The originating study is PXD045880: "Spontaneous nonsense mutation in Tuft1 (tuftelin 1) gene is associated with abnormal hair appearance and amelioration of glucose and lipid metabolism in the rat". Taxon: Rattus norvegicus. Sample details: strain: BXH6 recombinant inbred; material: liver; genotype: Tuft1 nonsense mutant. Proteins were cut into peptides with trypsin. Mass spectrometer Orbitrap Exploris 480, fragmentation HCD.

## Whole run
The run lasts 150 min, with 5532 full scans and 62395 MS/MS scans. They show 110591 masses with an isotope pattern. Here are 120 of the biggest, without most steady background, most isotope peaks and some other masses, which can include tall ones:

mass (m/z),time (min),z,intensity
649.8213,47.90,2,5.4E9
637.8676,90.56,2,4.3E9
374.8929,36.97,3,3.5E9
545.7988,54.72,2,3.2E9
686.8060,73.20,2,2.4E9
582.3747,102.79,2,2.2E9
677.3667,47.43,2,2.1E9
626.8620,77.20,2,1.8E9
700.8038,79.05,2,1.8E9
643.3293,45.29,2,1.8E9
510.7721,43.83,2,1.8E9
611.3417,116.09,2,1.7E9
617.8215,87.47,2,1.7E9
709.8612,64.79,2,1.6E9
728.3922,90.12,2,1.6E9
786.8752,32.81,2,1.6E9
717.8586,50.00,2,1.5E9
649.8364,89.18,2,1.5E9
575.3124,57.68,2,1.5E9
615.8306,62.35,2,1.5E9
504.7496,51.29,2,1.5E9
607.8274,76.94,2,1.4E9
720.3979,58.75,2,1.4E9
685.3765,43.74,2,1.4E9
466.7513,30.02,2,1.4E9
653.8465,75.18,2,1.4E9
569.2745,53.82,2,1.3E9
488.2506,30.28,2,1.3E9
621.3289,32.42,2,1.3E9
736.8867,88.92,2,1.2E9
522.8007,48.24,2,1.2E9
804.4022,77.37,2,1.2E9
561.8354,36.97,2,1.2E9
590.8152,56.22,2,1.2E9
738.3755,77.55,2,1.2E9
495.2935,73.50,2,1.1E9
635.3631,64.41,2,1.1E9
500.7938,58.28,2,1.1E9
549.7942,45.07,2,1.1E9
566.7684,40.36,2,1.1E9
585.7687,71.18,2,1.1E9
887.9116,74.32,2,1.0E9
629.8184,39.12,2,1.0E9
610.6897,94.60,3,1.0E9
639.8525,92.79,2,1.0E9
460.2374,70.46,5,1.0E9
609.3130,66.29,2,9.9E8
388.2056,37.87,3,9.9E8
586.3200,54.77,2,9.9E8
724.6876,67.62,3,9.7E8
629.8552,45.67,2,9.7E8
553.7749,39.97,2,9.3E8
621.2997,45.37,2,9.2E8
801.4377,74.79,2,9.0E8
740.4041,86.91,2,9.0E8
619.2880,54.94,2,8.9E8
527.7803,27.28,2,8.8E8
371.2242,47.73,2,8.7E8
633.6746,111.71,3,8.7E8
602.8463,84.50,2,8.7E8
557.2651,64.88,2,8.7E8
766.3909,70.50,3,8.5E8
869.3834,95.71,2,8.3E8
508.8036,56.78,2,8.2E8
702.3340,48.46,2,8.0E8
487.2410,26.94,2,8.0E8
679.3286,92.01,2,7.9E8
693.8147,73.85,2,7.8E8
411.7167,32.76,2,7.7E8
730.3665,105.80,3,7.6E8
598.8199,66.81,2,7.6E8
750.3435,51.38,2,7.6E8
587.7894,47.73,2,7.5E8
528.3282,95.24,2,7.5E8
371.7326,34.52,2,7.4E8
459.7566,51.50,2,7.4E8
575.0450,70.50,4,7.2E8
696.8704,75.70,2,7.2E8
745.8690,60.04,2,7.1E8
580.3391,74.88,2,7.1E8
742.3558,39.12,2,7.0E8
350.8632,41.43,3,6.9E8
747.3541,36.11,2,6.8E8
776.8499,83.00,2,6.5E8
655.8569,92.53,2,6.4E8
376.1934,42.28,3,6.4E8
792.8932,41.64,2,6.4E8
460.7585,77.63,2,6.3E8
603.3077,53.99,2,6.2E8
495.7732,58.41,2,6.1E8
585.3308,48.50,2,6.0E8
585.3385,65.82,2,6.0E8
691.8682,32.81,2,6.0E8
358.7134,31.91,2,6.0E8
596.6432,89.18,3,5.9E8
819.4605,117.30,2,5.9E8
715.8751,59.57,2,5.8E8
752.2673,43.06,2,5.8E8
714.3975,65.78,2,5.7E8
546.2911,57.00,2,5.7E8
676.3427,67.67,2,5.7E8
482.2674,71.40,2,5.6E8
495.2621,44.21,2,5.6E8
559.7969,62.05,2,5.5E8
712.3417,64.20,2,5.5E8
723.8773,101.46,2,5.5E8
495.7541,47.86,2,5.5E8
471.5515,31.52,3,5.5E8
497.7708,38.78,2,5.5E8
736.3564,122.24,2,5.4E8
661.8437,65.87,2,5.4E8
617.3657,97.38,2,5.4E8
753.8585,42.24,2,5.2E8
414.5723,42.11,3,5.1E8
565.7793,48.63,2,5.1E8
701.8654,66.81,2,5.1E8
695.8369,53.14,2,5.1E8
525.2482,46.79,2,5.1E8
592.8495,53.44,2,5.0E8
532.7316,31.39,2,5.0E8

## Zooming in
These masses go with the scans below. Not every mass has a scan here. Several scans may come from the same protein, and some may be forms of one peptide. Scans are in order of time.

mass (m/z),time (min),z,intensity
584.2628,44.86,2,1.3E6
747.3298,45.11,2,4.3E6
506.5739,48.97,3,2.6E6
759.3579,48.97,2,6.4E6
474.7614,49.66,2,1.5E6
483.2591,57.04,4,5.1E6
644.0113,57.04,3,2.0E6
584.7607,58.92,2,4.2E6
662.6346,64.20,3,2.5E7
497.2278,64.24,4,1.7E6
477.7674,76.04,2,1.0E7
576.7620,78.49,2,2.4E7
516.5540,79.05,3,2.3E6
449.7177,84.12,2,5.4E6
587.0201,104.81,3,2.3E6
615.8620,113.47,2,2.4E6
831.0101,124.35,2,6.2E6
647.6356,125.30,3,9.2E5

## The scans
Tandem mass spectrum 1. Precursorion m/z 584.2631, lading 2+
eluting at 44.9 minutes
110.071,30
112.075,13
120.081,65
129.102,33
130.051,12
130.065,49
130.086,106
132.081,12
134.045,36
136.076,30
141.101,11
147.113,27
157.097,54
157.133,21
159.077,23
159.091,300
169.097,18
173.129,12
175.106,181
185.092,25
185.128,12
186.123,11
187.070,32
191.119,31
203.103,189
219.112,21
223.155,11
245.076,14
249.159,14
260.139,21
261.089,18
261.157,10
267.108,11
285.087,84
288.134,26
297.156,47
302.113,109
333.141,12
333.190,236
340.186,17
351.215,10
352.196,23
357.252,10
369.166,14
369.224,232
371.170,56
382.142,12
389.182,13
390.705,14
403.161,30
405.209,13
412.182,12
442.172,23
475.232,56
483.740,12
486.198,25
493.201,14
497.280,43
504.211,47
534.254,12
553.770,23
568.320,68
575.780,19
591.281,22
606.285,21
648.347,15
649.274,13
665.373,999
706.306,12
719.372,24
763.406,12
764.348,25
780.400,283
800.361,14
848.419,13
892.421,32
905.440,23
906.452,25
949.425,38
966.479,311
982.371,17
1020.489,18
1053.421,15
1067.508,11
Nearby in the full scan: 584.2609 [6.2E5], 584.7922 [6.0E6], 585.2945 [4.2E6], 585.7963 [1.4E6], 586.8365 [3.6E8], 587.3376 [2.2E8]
Annotated peaks: 134.045 -> y(1)+, 267.108 -> b(2)+, 493.201 -> b(4)+, 606.285 -> b(5)+, 719.372 -> b(6)+, 848.419 -> b(7)+, 905.440 -> b(8)+, 245.076 -> y(2)-H2O+, 110.071 -> imm H
Matches:
#1 EHPEILEGED - fairly high
Probably co-isolated: TTWDPAQPPR, 2+, precursor 584.79. Ions: 203.103 -> b(2)+, 369.224 -> y(3)+, 389.182 -> b(3)+, 497.280 -> y(4)+, 504.211 -> b(4)+, 568.320 -> y(5)+, 665.373 -> y(6)+, 780.400 -> y(7)+, 800.361 -> b(7)+, 966.479 -> y(8)+

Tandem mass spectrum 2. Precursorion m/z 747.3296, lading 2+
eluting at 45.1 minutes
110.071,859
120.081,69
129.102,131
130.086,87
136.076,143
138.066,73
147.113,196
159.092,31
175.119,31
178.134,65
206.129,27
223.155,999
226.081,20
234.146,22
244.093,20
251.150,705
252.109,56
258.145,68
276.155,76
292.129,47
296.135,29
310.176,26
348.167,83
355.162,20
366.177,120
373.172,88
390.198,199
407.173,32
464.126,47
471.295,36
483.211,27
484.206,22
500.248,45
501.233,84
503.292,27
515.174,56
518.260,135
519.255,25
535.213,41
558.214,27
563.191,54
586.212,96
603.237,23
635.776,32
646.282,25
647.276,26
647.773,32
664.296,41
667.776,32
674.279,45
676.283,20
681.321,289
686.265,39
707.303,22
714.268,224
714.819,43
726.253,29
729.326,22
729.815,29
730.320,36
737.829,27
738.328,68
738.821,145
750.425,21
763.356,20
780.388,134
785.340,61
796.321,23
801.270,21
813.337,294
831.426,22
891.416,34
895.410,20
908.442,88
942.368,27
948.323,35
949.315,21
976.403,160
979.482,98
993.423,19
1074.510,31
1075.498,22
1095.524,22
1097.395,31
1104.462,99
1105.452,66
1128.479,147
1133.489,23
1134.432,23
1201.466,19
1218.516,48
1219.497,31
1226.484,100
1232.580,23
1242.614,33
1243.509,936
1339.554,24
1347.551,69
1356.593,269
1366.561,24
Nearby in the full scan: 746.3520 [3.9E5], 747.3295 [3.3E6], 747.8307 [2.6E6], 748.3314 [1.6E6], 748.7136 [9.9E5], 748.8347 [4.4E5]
Annotated peaks: 147.113 -> y(1)+, 276.155 -> y(2)+, 390.198 -> y(3)+, 518.260 -> y(4)+, 681.321 -> y(5)+, 780.388 -> y(6)+, 908.442 -> y(7)+, 979.482 -> y(8)+, 1128.479 -> y(9)+, 1243.509 -> y(10)+, 1356.593 -> y(11)+, 251.150 -> b(2)+, 366.177 -> b(3)+, 515.174 -> b(4)+, 586.212 -> b(5)+, 714.268 -> b(6)+, 813.337 -> b(7)+, 407.173 -> b(7)++, 976.403 -> b(8)+, 1104.462 -> b(9)+, 1347.551 -> b(11)+, 674.279 -> b(11)++, 129.102 -> y(1)-H2O+, 130.086 -> y(1)-NH3+, 258.145 -> y(2)-H2O+, 373.172 -> y(3)-NH3+, 500.248 -> y(4)-H2O+, 501.233 -> y(4)-NH3+, 664.296 -> y(5)-NH3+, 763.356 -> y(6)-NH3+, 891.416 -> y(7)-NH3+, 1226.484 -> y(10)-NH3+, 1339.554 -> y(11)-NH3+, 348.167 -> b(3)-H2O+, 1201.466 -> b(10)-NH3+, 223.155 -> a(2)+, 558.214 -> a(5)+, 785.340 -> a(7)+, 738.328 -> precursor-H2O++, 738.821 -> precursor-NH3++, 226.081 -> internal NE-H2O, 244.093 -> internal NE, 292.129 -> internal YQ, 464.126 -> internal DC[Methylthio]AQ, 519.255 -> internal QVYQ, 535.213 -> internal YQNE, 110.071 -> imm H, 136.076 -> imm Y
Matches:
#1 HIDC[Methylthio]AQVYQNEK - high

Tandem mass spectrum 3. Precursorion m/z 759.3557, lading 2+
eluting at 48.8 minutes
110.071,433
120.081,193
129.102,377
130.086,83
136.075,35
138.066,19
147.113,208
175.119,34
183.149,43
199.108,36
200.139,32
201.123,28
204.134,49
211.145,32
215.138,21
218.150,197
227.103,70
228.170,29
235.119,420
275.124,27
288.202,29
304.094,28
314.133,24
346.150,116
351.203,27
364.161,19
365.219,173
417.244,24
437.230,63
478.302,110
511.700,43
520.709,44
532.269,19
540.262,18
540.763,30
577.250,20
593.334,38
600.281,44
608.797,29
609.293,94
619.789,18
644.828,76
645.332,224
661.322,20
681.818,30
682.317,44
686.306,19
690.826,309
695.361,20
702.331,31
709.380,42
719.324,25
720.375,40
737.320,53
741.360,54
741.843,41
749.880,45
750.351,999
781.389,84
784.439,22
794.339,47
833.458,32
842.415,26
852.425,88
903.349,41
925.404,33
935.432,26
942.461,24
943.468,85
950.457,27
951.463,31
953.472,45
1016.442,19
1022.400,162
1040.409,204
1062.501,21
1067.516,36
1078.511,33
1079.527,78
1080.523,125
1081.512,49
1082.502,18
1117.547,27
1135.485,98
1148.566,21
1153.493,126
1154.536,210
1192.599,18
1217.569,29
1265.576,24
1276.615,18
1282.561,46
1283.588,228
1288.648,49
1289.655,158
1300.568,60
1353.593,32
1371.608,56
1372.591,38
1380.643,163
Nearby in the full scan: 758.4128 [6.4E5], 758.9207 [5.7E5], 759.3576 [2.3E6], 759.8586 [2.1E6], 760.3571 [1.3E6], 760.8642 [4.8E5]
Annotated peaks: 147.113 -> y(1)+, 218.150 -> y(2)+, 365.219 -> y(3)+, 478.302 -> y(4)+, 593.334 -> y(5)+, 781.389 -> y(7)+, 852.425 -> y(8)+, 953.472 -> y(9)+, 1067.516 -> y(10)+, 1154.536 -> y(11)+, 1283.588 -> y(12)+, 1380.643 -> y(13)+, 690.826 -> y(13)++, 235.119 -> b(2)+, 364.161 -> b(3)+, 737.320 -> b(7)+, 794.339 -> b(8)+, 1040.409 -> b(10)+, 520.709 -> b(10)++, 1153.493 -> b(11)+, 577.250 -> b(11)++, 1300.568 -> b(12)+, 1371.608 -> b(13)+, 686.306 -> b(13)++, 129.102 -> y(1)-H2O+, 130.086 -> y(1)-NH3+, 200.139 -> y(2)-H2O+, 201.123 -> y(2)-NH3+, 1265.576 -> y(12)-H2O+, 681.818 -> y(13)-H2O++, 682.317 -> y(13)-NH3++, 346.150 -> b(3)-H2O+, 1022.400 -> b(10)-H2O+, 511.700 -> b(10)-H2O++, 1135.485 -> b(11)-H2O+, 1282.561 -> b(12)-H2O+, 1353.593 -> b(13)-H2O+, 750.351 -> precursor-H2O++, 199.108 -> internal PE-CO, 227.103 -> internal PE, 304.094 -> internal GMD, 314.133 -> internal PES, 110.071 -> imm H, 120.081 -> imm F
Matches:
#1 HPESNTAGMDIFAK - high

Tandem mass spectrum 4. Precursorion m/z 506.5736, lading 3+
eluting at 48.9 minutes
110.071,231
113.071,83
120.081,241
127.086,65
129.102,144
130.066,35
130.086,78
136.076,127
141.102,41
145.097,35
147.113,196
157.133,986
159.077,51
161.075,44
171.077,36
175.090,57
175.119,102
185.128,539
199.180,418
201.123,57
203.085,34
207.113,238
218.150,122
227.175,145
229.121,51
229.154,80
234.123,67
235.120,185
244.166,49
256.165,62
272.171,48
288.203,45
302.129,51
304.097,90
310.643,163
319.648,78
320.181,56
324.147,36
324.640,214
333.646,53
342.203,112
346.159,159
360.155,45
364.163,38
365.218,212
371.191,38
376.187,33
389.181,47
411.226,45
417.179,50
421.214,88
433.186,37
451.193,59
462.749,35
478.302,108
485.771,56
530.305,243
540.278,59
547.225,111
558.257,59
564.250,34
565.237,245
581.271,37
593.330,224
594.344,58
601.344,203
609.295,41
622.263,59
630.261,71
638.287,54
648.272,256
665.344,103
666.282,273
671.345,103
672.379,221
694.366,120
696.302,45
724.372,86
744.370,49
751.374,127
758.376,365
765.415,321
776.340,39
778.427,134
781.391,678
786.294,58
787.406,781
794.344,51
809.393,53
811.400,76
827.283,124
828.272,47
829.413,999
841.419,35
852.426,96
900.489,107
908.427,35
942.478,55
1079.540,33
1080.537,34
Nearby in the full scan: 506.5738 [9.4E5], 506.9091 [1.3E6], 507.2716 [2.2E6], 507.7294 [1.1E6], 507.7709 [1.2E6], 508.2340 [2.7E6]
The same neutral mass as scan 3, at another charge and at about the same time. Recurring here: that scan's b(8)+, y(1)+, y(2)+, y(3)+, y(4)+, y(5)+, y(7)+ and y(8)+.
Annotated peaks: 147.113 -> y(1)+, 218.150 -> y(2)+, 365.218 -> y(3)+, 478.302 -> y(4)+, 593.330 -> y(5)+, 724.372 -> y(6)+, 781.391 -> y(7)+, 852.426 -> y(8)+, 235.120 -> b(2)+, 364.163 -> b(3)+, 451.193 -> b(4)+, 565.237 -> b(5)+, 666.282 -> b(6)+, 333.646 -> b(6)++, 794.344 -> b(8)+, 129.102 -> y(1)-H2O+, 130.086 -> y(1)-NH3+, 201.123 -> y(2)-NH3+, 433.186 -> b(4)-H2O+, 547.225 -> b(5)-H2O+, 648.272 -> b(6)-H2O+, 324.640 -> b(6)-H2O++, 360.155 -> b(7)-H2O++, 638.287 -> a(6)+, 304.097 -> internal GMD, 376.187 -> internal DIF, 417.179 -> internal GMDI, 110.071 -> imm H, 120.081 -> imm F
Matches:
#1 HPESNTAGMDIFAK - high
Probably co-isolated: LLDAAGANLR, 2+, precursor 507.29. Ions: 175.119 -> y(1)+, 227.175 -> b(2)+, 288.203 -> y(2)+, 342.203 -> b(3)+, 530.305 -> y(5)+, 601.344 -> y(6)+, 672.379 -> y(7)+, 787.406 -> y(8)+, 900.489 -> y(9)+

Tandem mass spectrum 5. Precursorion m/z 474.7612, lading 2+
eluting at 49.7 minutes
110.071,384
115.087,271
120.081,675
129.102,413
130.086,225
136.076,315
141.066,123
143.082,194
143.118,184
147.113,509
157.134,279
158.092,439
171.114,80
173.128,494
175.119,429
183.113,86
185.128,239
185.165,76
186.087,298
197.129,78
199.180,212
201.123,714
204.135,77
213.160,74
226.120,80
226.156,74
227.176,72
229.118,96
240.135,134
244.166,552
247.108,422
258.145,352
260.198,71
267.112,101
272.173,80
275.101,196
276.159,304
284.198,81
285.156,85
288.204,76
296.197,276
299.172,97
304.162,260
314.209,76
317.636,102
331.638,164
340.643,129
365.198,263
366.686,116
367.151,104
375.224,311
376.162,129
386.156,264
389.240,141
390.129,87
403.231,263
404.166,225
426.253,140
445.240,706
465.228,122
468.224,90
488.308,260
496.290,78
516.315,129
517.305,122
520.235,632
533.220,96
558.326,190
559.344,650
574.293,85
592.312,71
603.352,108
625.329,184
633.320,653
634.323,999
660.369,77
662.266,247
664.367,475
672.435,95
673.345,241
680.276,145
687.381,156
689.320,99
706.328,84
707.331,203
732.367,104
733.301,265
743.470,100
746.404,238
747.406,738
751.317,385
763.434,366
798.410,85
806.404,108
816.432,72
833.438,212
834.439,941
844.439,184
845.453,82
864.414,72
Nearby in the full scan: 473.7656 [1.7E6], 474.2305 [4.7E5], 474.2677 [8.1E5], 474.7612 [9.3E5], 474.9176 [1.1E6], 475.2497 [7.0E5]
Annotated peaks: 147.113 -> y(1)+, 276.159 -> y(2)+, 389.240 -> y(3)+, 664.367 -> y(5)+, 763.434 -> y(6)+, 186.087 -> b(2)+, 285.156 -> b(3)+, 129.102 -> y(1)-H2O+, 130.086 -> y(1)-NH3+, 258.145 -> y(2)-H2O+, 746.404 -> y(6)-NH3+, 158.092 -> a(2)+, 120.081 -> imm F
Matches:
#1 NAVFQLEK - high
Probably co-isolated: EHHFEAIALVEK, 3+, precursor 474.92. Ions: 375.224 -> y(3)+, 404.166 -> b(3)+, 488.308 -> y(4)+, 559.344 -> y(5)+, 680.276 -> b(5)+, 743.470 -> y(7)+, 751.317 -> b(6)+

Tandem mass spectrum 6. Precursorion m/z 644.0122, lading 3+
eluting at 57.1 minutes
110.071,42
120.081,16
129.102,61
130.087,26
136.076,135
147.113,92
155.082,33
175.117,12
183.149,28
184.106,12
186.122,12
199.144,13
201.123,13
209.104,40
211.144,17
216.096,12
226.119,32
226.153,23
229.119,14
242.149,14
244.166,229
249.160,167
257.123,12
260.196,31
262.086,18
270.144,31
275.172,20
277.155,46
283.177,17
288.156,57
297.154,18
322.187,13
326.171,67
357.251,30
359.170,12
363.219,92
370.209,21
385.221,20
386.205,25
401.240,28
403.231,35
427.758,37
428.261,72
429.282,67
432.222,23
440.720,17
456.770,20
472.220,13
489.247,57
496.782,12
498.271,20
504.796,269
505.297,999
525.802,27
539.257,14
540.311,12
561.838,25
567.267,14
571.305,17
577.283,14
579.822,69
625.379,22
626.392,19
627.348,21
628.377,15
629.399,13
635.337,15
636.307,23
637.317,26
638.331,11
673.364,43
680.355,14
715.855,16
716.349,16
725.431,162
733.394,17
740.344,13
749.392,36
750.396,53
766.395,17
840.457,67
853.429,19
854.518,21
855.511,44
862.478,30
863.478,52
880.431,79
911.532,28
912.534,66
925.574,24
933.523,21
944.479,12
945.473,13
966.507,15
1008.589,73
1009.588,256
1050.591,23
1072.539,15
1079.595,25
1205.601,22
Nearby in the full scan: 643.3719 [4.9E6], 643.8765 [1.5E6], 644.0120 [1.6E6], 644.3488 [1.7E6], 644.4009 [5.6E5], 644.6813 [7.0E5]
Annotated peaks: 147.113 -> y(1)+, 429.282 -> y(4)+, 628.377 -> y(6)+, 725.431 -> y(7)+, 363.219 -> y(7)++, 840.457 -> y(8)+, 1050.591 -> y(10)+, 525.802 -> y(10)++, 359.170 -> b(3)+, 567.267 -> b(5)+, 680.355 -> b(6)+, 880.431 -> b(8)+, 440.720 -> b(8)++, 489.247 -> b(9)++, 1205.601 -> b(11)+, 129.102 -> y(1)-H2O+, 130.087 -> y(1)-NH3+, 540.311 -> y(5)-NH3+, 184.106 -> a(2)+, 638.331 -> precursor-NH3+++, 110.071 -> imm H, 120.081 -> imm F
Matches:
#1 NPFAHLAEPLDPAQPGKK - high
Probably co-isolated: HALIIYDDLSK, 2+, precursor 644.35. Ions: 209.104 -> b(2)+, 322.187 -> b(3)+, 577.283 -> y(5)+, 740.344 -> y(6)+, 853.429 -> y(7)+, 1079.595 -> y(9)+

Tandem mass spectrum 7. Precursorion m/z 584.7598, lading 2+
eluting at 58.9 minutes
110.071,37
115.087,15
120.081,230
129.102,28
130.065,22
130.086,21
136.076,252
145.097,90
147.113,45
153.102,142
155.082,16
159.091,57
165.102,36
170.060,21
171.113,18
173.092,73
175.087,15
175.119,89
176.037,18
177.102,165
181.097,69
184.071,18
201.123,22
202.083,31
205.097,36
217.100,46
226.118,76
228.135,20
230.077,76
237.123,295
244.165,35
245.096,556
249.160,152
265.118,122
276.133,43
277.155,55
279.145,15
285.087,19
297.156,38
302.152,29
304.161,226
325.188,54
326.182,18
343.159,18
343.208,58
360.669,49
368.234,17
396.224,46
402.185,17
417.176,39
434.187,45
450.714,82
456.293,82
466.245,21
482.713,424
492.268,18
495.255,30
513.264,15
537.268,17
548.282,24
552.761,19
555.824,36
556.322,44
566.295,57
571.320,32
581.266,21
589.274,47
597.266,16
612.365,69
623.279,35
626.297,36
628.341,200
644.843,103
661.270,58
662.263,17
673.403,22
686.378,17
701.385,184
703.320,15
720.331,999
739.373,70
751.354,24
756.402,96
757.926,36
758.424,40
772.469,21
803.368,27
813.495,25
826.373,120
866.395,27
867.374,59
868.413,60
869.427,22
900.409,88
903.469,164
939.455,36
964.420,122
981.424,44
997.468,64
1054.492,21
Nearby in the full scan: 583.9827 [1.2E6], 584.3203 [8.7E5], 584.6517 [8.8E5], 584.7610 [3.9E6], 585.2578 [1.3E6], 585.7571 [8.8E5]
Annotated peaks: 175.119 -> y(1)+, 304.161 -> y(2)+, 623.279 -> y(5)+, 720.331 -> y(6)+, 360.669 -> y(6)++, 867.374 -> y(7)+, 434.187 -> y(7)++, 964.420 -> y(8)+, 482.713 -> y(8)++, 205.097 -> b(2)+, 302.152 -> b(3)+, 803.368 -> y(7)-CH4SO+, 402.185 -> y(7)-CH4SO++, 450.714 -> y(8)-CH4SO++, 177.102 -> a(2)+, 552.761 -> precursor-CH4SO++, 417.176 -> internal PGFD, 661.270 -> internal PM[Oxidation]PGFD, 120.081 -> imm F
Matches:
#1 GFPM[Oxidation]PGFDER - high

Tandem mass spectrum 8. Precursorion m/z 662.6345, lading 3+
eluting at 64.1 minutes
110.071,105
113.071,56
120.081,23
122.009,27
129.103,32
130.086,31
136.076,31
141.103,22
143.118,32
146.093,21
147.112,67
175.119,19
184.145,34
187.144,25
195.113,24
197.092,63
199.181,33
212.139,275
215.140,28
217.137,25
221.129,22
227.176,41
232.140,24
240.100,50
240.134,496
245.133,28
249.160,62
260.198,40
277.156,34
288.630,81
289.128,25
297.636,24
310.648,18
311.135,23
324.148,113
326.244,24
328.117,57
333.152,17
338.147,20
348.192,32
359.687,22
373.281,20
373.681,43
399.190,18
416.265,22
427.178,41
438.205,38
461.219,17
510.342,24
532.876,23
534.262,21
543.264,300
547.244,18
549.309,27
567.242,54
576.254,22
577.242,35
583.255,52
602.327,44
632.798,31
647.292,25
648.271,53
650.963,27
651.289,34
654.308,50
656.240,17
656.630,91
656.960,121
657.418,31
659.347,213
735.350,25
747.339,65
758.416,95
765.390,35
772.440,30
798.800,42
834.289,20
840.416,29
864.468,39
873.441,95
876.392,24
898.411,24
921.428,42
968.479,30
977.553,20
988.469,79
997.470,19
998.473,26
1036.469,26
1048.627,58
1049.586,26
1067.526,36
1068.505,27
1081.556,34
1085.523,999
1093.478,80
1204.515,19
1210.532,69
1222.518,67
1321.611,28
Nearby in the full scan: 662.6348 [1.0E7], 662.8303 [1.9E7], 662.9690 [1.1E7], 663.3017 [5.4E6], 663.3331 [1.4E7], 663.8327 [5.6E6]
Annotated peaks: 147.112 -> y(1)+, 260.198 -> y(2)+, 373.281 -> y(3)+, 187.144 -> y(3)++, 510.342 -> y(4)+, 657.418 -> y(5)+, 772.440 -> y(6)+, 921.428 -> y(7)+, 461.219 -> y(7)++, 1036.469 -> y(8)+, 1093.478 -> y(9)+, 547.244 -> y(9)++, 1222.518 -> y(10)+, 1321.611 -> y(11)+, 297.636 -> b(5)++, 333.152 -> b(6)++, 129.103 -> y(1)-H2O+, 130.086 -> y(1)-NH3+, 1204.515 -> y(10)-H2O+, 240.100 -> b(2)-NH3+, 311.135 -> b(3)-NH3+, 576.254 -> b(5)-H2O+, 577.242 -> b(5)-NH3+, 288.630 -> b(5)-H2O++, 647.292 -> b(6)-H2O+, 648.271 -> b(6)-NH3+, 324.148 -> b(6)-H2O++, 747.339 -> b(7)-NH3+, 373.681 -> b(7)-H2O++, 876.392 -> b(8)-NH3+, 438.205 -> b(8)-H2O++, 656.240 -> b(12)-H2O++, 798.800 -> b(14)-NH3++, 656.630 -> precursor-H2O+++, 656.960 -> precursor-NH3+++, 338.147 -> internal AEH, 110.071 -> imm H, 120.081 -> imm F
Matches:
#1 QQAEHAVEGDC[Methylthio]DFHILK - high

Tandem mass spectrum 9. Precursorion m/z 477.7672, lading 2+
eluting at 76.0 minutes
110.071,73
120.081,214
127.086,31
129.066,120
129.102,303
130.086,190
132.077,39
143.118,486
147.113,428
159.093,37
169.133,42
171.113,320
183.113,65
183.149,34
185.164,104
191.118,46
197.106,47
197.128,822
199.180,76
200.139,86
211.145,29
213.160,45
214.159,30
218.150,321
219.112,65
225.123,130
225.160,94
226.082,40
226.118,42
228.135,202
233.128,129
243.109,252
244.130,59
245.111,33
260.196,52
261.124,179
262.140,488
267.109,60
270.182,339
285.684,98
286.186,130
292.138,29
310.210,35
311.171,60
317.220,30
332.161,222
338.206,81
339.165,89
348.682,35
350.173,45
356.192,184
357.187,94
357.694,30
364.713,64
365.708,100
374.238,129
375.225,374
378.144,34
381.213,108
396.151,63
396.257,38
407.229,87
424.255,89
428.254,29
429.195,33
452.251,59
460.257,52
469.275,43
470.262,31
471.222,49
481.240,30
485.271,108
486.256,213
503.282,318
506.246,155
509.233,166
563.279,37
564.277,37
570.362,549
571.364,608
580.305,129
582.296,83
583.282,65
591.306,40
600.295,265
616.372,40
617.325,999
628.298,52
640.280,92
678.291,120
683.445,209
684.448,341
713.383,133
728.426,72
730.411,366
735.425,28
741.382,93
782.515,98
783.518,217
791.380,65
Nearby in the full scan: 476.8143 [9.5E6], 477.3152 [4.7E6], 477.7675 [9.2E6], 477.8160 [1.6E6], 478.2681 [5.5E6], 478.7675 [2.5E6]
Annotated peaks: 147.113 -> y(1)+, 262.140 -> y(2)+, 375.225 -> y(3)+, 503.282 -> y(4)+, 617.325 -> y(5)+, 730.411 -> y(6)+, 365.708 -> y(6)++, 225.123 -> b(2)+, 338.206 -> b(3)+, 452.251 -> b(4)+, 580.305 -> b(5)+, 129.102 -> y(1)-H2O+, 130.086 -> y(1)-NH3+, 244.130 -> y(2)-H2O+, 245.111 -> y(2)-NH3+, 485.271 -> y(4)-H2O+, 486.256 -> y(4)-NH3+, 600.295 -> y(5)-NH3+, 713.383 -> y(6)-NH3+, 563.279 -> b(5)-NH3+, 197.128 -> a(2)+, 310.210 -> a(3)+, 424.255 -> a(4)+, 356.192 -> internal LNQ, 469.275 -> internal ILNQ, 471.222 -> internal NQID
Matches:
#1 [Gln->pyro-Glu]-QILNQIDK - high
Probably co-isolated: GLVLPVGGIK, 2+, precursor 476.81. Ions: 171.113 -> b(2)+, 260.196 -> y(2)+, 270.182 -> b(3)+, 317.220 -> y(3)+, 374.238 -> y(4)+, 570.362 -> y(6)+, 683.445 -> y(7)+, 782.515 -> y(8)+

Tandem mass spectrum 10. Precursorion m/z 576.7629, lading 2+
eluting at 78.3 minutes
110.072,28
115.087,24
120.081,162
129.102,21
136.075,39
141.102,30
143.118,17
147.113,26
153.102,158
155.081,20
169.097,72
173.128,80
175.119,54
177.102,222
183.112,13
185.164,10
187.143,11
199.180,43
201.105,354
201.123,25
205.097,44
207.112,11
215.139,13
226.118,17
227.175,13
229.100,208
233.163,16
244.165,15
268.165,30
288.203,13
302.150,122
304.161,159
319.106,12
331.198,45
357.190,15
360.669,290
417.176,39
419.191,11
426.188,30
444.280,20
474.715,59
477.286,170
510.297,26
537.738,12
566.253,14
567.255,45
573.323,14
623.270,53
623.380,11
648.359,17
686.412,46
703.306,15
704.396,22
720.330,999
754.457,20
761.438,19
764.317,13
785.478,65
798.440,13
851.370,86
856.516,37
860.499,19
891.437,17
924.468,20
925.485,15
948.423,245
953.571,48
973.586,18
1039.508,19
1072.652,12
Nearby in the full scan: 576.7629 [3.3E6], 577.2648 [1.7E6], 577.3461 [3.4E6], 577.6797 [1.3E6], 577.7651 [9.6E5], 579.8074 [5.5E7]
Against scan 7, the neutral mass is about 15.99 Da lighter. Recurring here: scan 7's b(2)+, b(3)+, y(1)+, y(2)+, y(6)+ and y(6)++. Shifted by that mass, divided by the ion's charge: that scan's y(7)+ to 851.370, y(7)++ to 426.188, y(8)+ to 948.423, y(8)++ to 474.715.
Annotated peaks: 175.119 -> y(1)+, 304.161 -> y(2)+, 419.191 -> y(3)+, 566.253 -> y(4)+, 720.330 -> y(6)+, 360.669 -> y(6)++, 851.370 -> y(7)+, 426.188 -> y(7)++, 948.423 -> y(8)+, 474.715 -> y(8)++, 205.097 -> b(2)+, 302.150 -> b(3)+, 703.306 -> y(6)-NH3+, 177.102 -> a(2)+, 155.081 -> internal PG, 201.105 -> internal PM-CO, 229.100 -> internal PM, 417.176 -> internal PGFD, 120.081 -> imm F
Matches:
#1 GFPMPGFDER - high

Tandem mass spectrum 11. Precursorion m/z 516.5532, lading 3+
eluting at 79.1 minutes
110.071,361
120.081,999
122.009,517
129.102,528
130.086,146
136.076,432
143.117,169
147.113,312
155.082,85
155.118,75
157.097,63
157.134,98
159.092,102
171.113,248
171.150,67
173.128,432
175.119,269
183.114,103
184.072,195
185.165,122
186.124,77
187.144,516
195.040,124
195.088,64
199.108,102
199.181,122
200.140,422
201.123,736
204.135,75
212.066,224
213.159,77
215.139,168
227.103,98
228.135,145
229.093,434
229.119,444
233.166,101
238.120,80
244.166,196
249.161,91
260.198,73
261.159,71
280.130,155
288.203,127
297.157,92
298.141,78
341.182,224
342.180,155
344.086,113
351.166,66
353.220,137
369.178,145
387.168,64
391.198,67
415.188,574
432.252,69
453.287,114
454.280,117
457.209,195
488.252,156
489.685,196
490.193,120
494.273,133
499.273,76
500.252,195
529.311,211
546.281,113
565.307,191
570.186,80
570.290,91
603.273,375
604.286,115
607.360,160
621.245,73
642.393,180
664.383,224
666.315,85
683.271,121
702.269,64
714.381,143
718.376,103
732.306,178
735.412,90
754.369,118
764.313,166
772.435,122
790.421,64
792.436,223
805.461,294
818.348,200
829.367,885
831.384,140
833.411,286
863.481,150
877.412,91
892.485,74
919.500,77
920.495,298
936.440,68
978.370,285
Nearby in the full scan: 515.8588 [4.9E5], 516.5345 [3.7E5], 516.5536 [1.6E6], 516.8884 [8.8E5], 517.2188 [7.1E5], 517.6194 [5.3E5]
Annotated peaks: 147.113 -> y(1)+, 260.198 -> y(2)+, 454.280 -> y(4)+, 603.273 -> y(5)+, 732.306 -> y(6)+, 829.367 -> y(7)+, 415.188 -> y(7)++, 978.370 -> y(8)+, 489.685 -> y(8)++, 229.093 -> b(2)+, 342.180 -> b(3)+, 457.209 -> b(4)+, 570.290 -> b(5)+, 129.102 -> y(1)-H2O+, 130.086 -> y(1)-NH3+, 212.066 -> b(2)-NH3+, 702.269 -> b(6)-NH3+, 344.086 -> internal C[Methylthio]GH, 110.071 -> imm H
Matches:
#1 NNIDIC[Methylthio]PEC[Methylthio]GHLK - high

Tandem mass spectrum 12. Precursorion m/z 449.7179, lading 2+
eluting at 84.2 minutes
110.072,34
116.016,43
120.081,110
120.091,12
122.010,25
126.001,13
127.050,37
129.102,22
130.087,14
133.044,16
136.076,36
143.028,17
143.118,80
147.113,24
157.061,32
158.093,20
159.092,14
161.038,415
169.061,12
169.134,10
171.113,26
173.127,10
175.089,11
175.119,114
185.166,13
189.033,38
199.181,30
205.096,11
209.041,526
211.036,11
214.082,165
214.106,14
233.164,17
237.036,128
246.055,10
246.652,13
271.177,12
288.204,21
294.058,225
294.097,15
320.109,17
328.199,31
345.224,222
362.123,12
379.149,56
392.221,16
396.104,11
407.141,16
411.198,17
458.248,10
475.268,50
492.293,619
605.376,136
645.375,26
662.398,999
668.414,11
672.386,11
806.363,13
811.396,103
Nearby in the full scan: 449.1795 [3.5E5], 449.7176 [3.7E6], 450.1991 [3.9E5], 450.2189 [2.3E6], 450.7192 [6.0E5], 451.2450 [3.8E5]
Annotated peaks: 175.119 -> y(1)+, 288.204 -> y(2)+, 345.224 -> y(3)+, 492.293 -> y(4)+, 246.652 -> y(4)++, 605.376 -> y(5)+, 662.398 -> y(6)+, 811.396 -> y(7)+, 237.036 -> b(2)+, 294.058 -> b(3)+, 407.141 -> b(4)+, 158.093 -> y(1)-NH3+, 271.177 -> y(2)-NH3+, 328.199 -> y(3)-NH3+, 475.268 -> y(4)-NH3+, 645.375 -> y(6)-NH3+, 209.041 -> a(2)+, 379.149 -> a(4)+, 143.118 -> internal GL-CO, 171.113 -> internal GL, 205.096 -> internal FG, 320.109 -> internal C[Methylthio]GL, 120.081 -> imm F
Matches:
#1 SC[Methylthio]GLFGLR - high

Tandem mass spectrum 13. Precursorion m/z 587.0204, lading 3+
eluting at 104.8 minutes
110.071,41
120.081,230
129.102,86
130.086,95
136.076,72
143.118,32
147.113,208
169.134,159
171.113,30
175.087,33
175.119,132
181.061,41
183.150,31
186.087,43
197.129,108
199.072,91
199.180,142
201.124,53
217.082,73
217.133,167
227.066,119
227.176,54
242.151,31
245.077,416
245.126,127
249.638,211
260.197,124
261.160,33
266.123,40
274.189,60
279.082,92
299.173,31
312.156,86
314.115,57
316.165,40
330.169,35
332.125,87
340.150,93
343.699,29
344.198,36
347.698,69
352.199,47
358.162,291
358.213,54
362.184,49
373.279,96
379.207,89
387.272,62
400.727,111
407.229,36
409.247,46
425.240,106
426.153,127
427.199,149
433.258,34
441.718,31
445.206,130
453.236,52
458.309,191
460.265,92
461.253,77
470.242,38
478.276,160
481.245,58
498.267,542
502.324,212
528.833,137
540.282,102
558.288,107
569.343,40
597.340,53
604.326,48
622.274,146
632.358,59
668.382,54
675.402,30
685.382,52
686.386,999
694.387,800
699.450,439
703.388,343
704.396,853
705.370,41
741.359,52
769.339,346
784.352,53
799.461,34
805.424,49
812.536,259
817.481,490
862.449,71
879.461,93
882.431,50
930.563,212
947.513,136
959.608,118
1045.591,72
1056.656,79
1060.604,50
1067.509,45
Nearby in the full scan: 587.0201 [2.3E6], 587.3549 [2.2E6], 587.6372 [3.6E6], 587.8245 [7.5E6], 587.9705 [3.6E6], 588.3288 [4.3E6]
Annotated peaks: 175.119 -> y(1)+, 274.189 -> y(2)+, 387.272 -> y(3)+, 458.309 -> y(4)+, 699.450 -> y(6)+, 812.536 -> y(7)+, 959.608 -> y(8)+, 1056.656 -> y(9)+, 528.833 -> y(9)++, 266.123 -> b(2)+, 379.207 -> b(3)+, 478.276 -> b(4)+, 632.358 -> b(6)+, 703.388 -> b(7)+, 352.199 -> b(7)++, 400.727 -> b(8)++, 947.513 -> b(9)+, 1060.604 -> b(10)+, 569.343 -> y(5)-NH3+, 362.184 -> b(3)-NH3+, 460.265 -> b(4)-H2O+, 461.253 -> b(4)-NH3+, 685.382 -> b(7)-H2O+, 316.165 -> internal APF, 358.213 -> internal PFL, 470.242 -> internal PGAPF, 110.071 -> imm H, 120.081 -> imm F
Matches:
#1 QHLVPGAPFLLQALVR - high

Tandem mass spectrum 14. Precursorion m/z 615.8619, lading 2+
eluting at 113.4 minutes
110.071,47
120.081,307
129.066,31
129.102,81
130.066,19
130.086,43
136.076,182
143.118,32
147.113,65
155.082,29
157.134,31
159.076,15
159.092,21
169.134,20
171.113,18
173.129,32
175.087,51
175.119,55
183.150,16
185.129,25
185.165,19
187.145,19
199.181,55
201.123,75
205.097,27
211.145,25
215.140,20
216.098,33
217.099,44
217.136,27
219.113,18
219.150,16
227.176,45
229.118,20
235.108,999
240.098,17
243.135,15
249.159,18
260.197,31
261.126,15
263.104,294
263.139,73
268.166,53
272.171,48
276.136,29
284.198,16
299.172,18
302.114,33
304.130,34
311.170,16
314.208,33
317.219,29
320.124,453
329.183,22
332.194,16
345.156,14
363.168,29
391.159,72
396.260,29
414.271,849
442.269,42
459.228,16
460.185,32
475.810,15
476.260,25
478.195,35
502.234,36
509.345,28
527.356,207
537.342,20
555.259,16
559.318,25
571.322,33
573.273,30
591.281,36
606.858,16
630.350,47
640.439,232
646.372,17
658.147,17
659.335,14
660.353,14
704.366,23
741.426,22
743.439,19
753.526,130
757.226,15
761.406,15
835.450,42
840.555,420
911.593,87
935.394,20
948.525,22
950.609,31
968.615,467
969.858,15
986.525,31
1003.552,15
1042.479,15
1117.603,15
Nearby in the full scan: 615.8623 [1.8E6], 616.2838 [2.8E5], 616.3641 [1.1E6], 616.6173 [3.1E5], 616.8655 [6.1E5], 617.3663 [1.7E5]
Annotated peaks: 147.113 -> y(1)+, 260.197 -> y(2)+, 317.219 -> y(3)+, 414.271 -> y(4)+, 527.356 -> y(5)+, 640.439 -> y(6)+, 753.526 -> y(7)+, 840.555 -> y(8)+, 911.593 -> y(9)+, 968.615 -> y(10)+, 263.104 -> b(2)+, 320.124 -> b(3)+, 391.159 -> b(4)+, 478.195 -> b(5)+, 591.281 -> b(6)+, 704.366 -> b(7)+, 129.102 -> y(1)-H2O+, 130.086 -> y(1)-NH3+, 396.260 -> y(4)-H2O+, 950.609 -> y(10)-H2O+, 475.810 -> y(10)-H2O++, 302.114 -> b(3)-H2O+, 460.185 -> b(5)-H2O+, 573.273 -> b(6)-H2O+, 235.108 -> a(2)+, 363.168 -> a(4)+, 606.858 -> precursor-H2O++, 129.066 -> internal GA, 143.118 -> internal GL-CO, 155.082 -> internal PG, 159.076 -> internal AS, 171.113 -> internal GL, 173.129 -> internal SL-CO, 183.150 -> internal LP-CO, 199.181 -> internal LL-CO, 201.123 -> internal SL, 205.097 -> internal FG, 211.145 -> internal LP, 216.098 -> internal GAS, 227.176 -> internal LL, 268.166 -> internal LPG, 276.136 -> internal FGA, 314.208 -> internal SLL, 329.183 -> internal GASL, 120.081 -> imm F
Matches:
#1 DFGASLLLPGLK - high

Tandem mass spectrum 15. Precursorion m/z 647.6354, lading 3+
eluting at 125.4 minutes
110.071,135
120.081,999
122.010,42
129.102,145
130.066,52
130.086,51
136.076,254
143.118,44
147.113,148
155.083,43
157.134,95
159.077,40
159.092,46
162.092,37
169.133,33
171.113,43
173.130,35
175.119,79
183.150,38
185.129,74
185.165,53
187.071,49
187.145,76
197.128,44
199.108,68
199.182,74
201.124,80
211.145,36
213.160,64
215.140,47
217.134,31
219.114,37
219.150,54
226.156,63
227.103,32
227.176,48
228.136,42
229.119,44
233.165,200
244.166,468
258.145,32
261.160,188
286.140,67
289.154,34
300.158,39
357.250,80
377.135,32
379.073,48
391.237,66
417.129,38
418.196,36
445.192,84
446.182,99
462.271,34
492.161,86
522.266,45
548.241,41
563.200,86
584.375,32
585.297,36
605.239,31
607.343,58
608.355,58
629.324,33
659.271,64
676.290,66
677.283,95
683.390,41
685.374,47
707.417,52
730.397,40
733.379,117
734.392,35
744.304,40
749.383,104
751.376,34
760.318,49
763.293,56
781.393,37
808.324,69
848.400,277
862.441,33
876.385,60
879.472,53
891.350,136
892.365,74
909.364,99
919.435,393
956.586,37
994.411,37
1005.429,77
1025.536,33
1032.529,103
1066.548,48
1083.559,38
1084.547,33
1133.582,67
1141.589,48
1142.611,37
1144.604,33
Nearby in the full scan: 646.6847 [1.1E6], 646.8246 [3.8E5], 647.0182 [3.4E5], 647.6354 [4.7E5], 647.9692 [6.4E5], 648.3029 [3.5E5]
Annotated peaks: 147.113 -> y(1)+, 244.166 -> y(2)+, 357.250 -> y(3)+, 584.375 -> y(5)+, 733.379 -> y(6)+, 848.400 -> y(7)+, 919.435 -> y(8)+, 1032.529 -> y(9)+, 1133.582 -> y(10)+, 261.160 -> b(2)+, 548.241 -> b(5)+, 677.283 -> b(6)+, 808.324 -> b(7)+, 909.364 -> b(8)+, 129.102 -> y(1)-H2O+, 130.086 -> y(1)-NH3+, 226.156 -> y(2)-H2O+, 659.271 -> b(6)-H2O+, 891.350 -> b(8)-H2O+, 233.165 -> a(2)+, 157.134 -> internal LA-CO, 159.077 -> internal AD-CO, 183.150 -> internal LP-CO, 185.129 -> internal LA, 187.071 -> internal AD, 187.145 -> internal TL-CO, 197.128 -> internal TL-H2O, 199.182 -> internal LL-CO, 201.124 -> internal LD-CO, 211.145 -> internal LP, 215.140 -> internal TL, 227.176 -> internal LL, 228.136 -> internal NL, 229.119 -> internal LD, 286.140 -> internal LDG, 300.158 -> internal LAD, 377.135 -> internal C[Methylthio]NL, 379.073 -> internal DC[Methylthio]N, 417.129 -> internal DGDE, 492.161 -> internal DC[Methylthio]NL, 120.081 -> imm F
Matches:
#1 FLDGDEMTLADC[Methylthio]NLLPK - high

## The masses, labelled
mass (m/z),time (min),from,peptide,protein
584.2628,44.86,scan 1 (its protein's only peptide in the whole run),EHPEILEGED,Thg1l (rests on one peptide)
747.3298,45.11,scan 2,HIDC[Methylthio]AQVYQNEK,Akr1b1
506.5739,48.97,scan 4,HPESNTAGMDIFAK,Clic4
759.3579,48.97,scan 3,HPESNTAGMDIFAK,Clic4
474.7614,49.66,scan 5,NAVFQLEK,Uba6
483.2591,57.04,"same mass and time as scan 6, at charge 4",NPFAHLAEPLDPAQPGKK,Aco1
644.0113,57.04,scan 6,NPFAHLAEPLDPAQPGKK,Aco1
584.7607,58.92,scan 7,GFPM[Oxidation]PGFDER,Shmt2
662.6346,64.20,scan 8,QQAEHAVEGDC[Methylthio]DFHILK,Ahsg
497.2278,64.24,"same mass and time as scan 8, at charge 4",QQAEHAVEGDC[Methylthio]DFHILK,Ahsg
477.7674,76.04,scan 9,[Gln->pyro-Glu]-QILNQIDK,Ahsg
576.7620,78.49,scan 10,GFPMPGFDER,Shmt2
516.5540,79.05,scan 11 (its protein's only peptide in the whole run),NNIDIC[Methylthio]PEC[Methylthio]GHLK,Mrpl32 (rests on one peptide)
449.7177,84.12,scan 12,SC[Methylthio]GLFGLR,C4
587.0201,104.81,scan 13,QHLVPGAPFLLQALVR,C4
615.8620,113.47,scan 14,DFGASLLLPGLK,Mrps27
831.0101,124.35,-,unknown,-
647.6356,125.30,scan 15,FLDGDEMTLADC[Methylthio]NLLPK,Clic4

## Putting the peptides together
- Scans 3, 4 and 15: 2 peptides of Chloride intracellular channel protein 4 (Clic4, Q9Z0W7). These scans cover residues 111-124 and 178-194 of its 253 residues.
- Scans 8 and 9: 2 peptides of Alpha-2-HS-glycoprotein (Ahsg, P24090). These scans cover residues 58-65 and 104-120 of its 352 residues.
- Scans 12 and 13: 2 peptides of Complement C4 (C4, P08649). These scans cover residues 94-101 and 374-389 of its 1737 residues.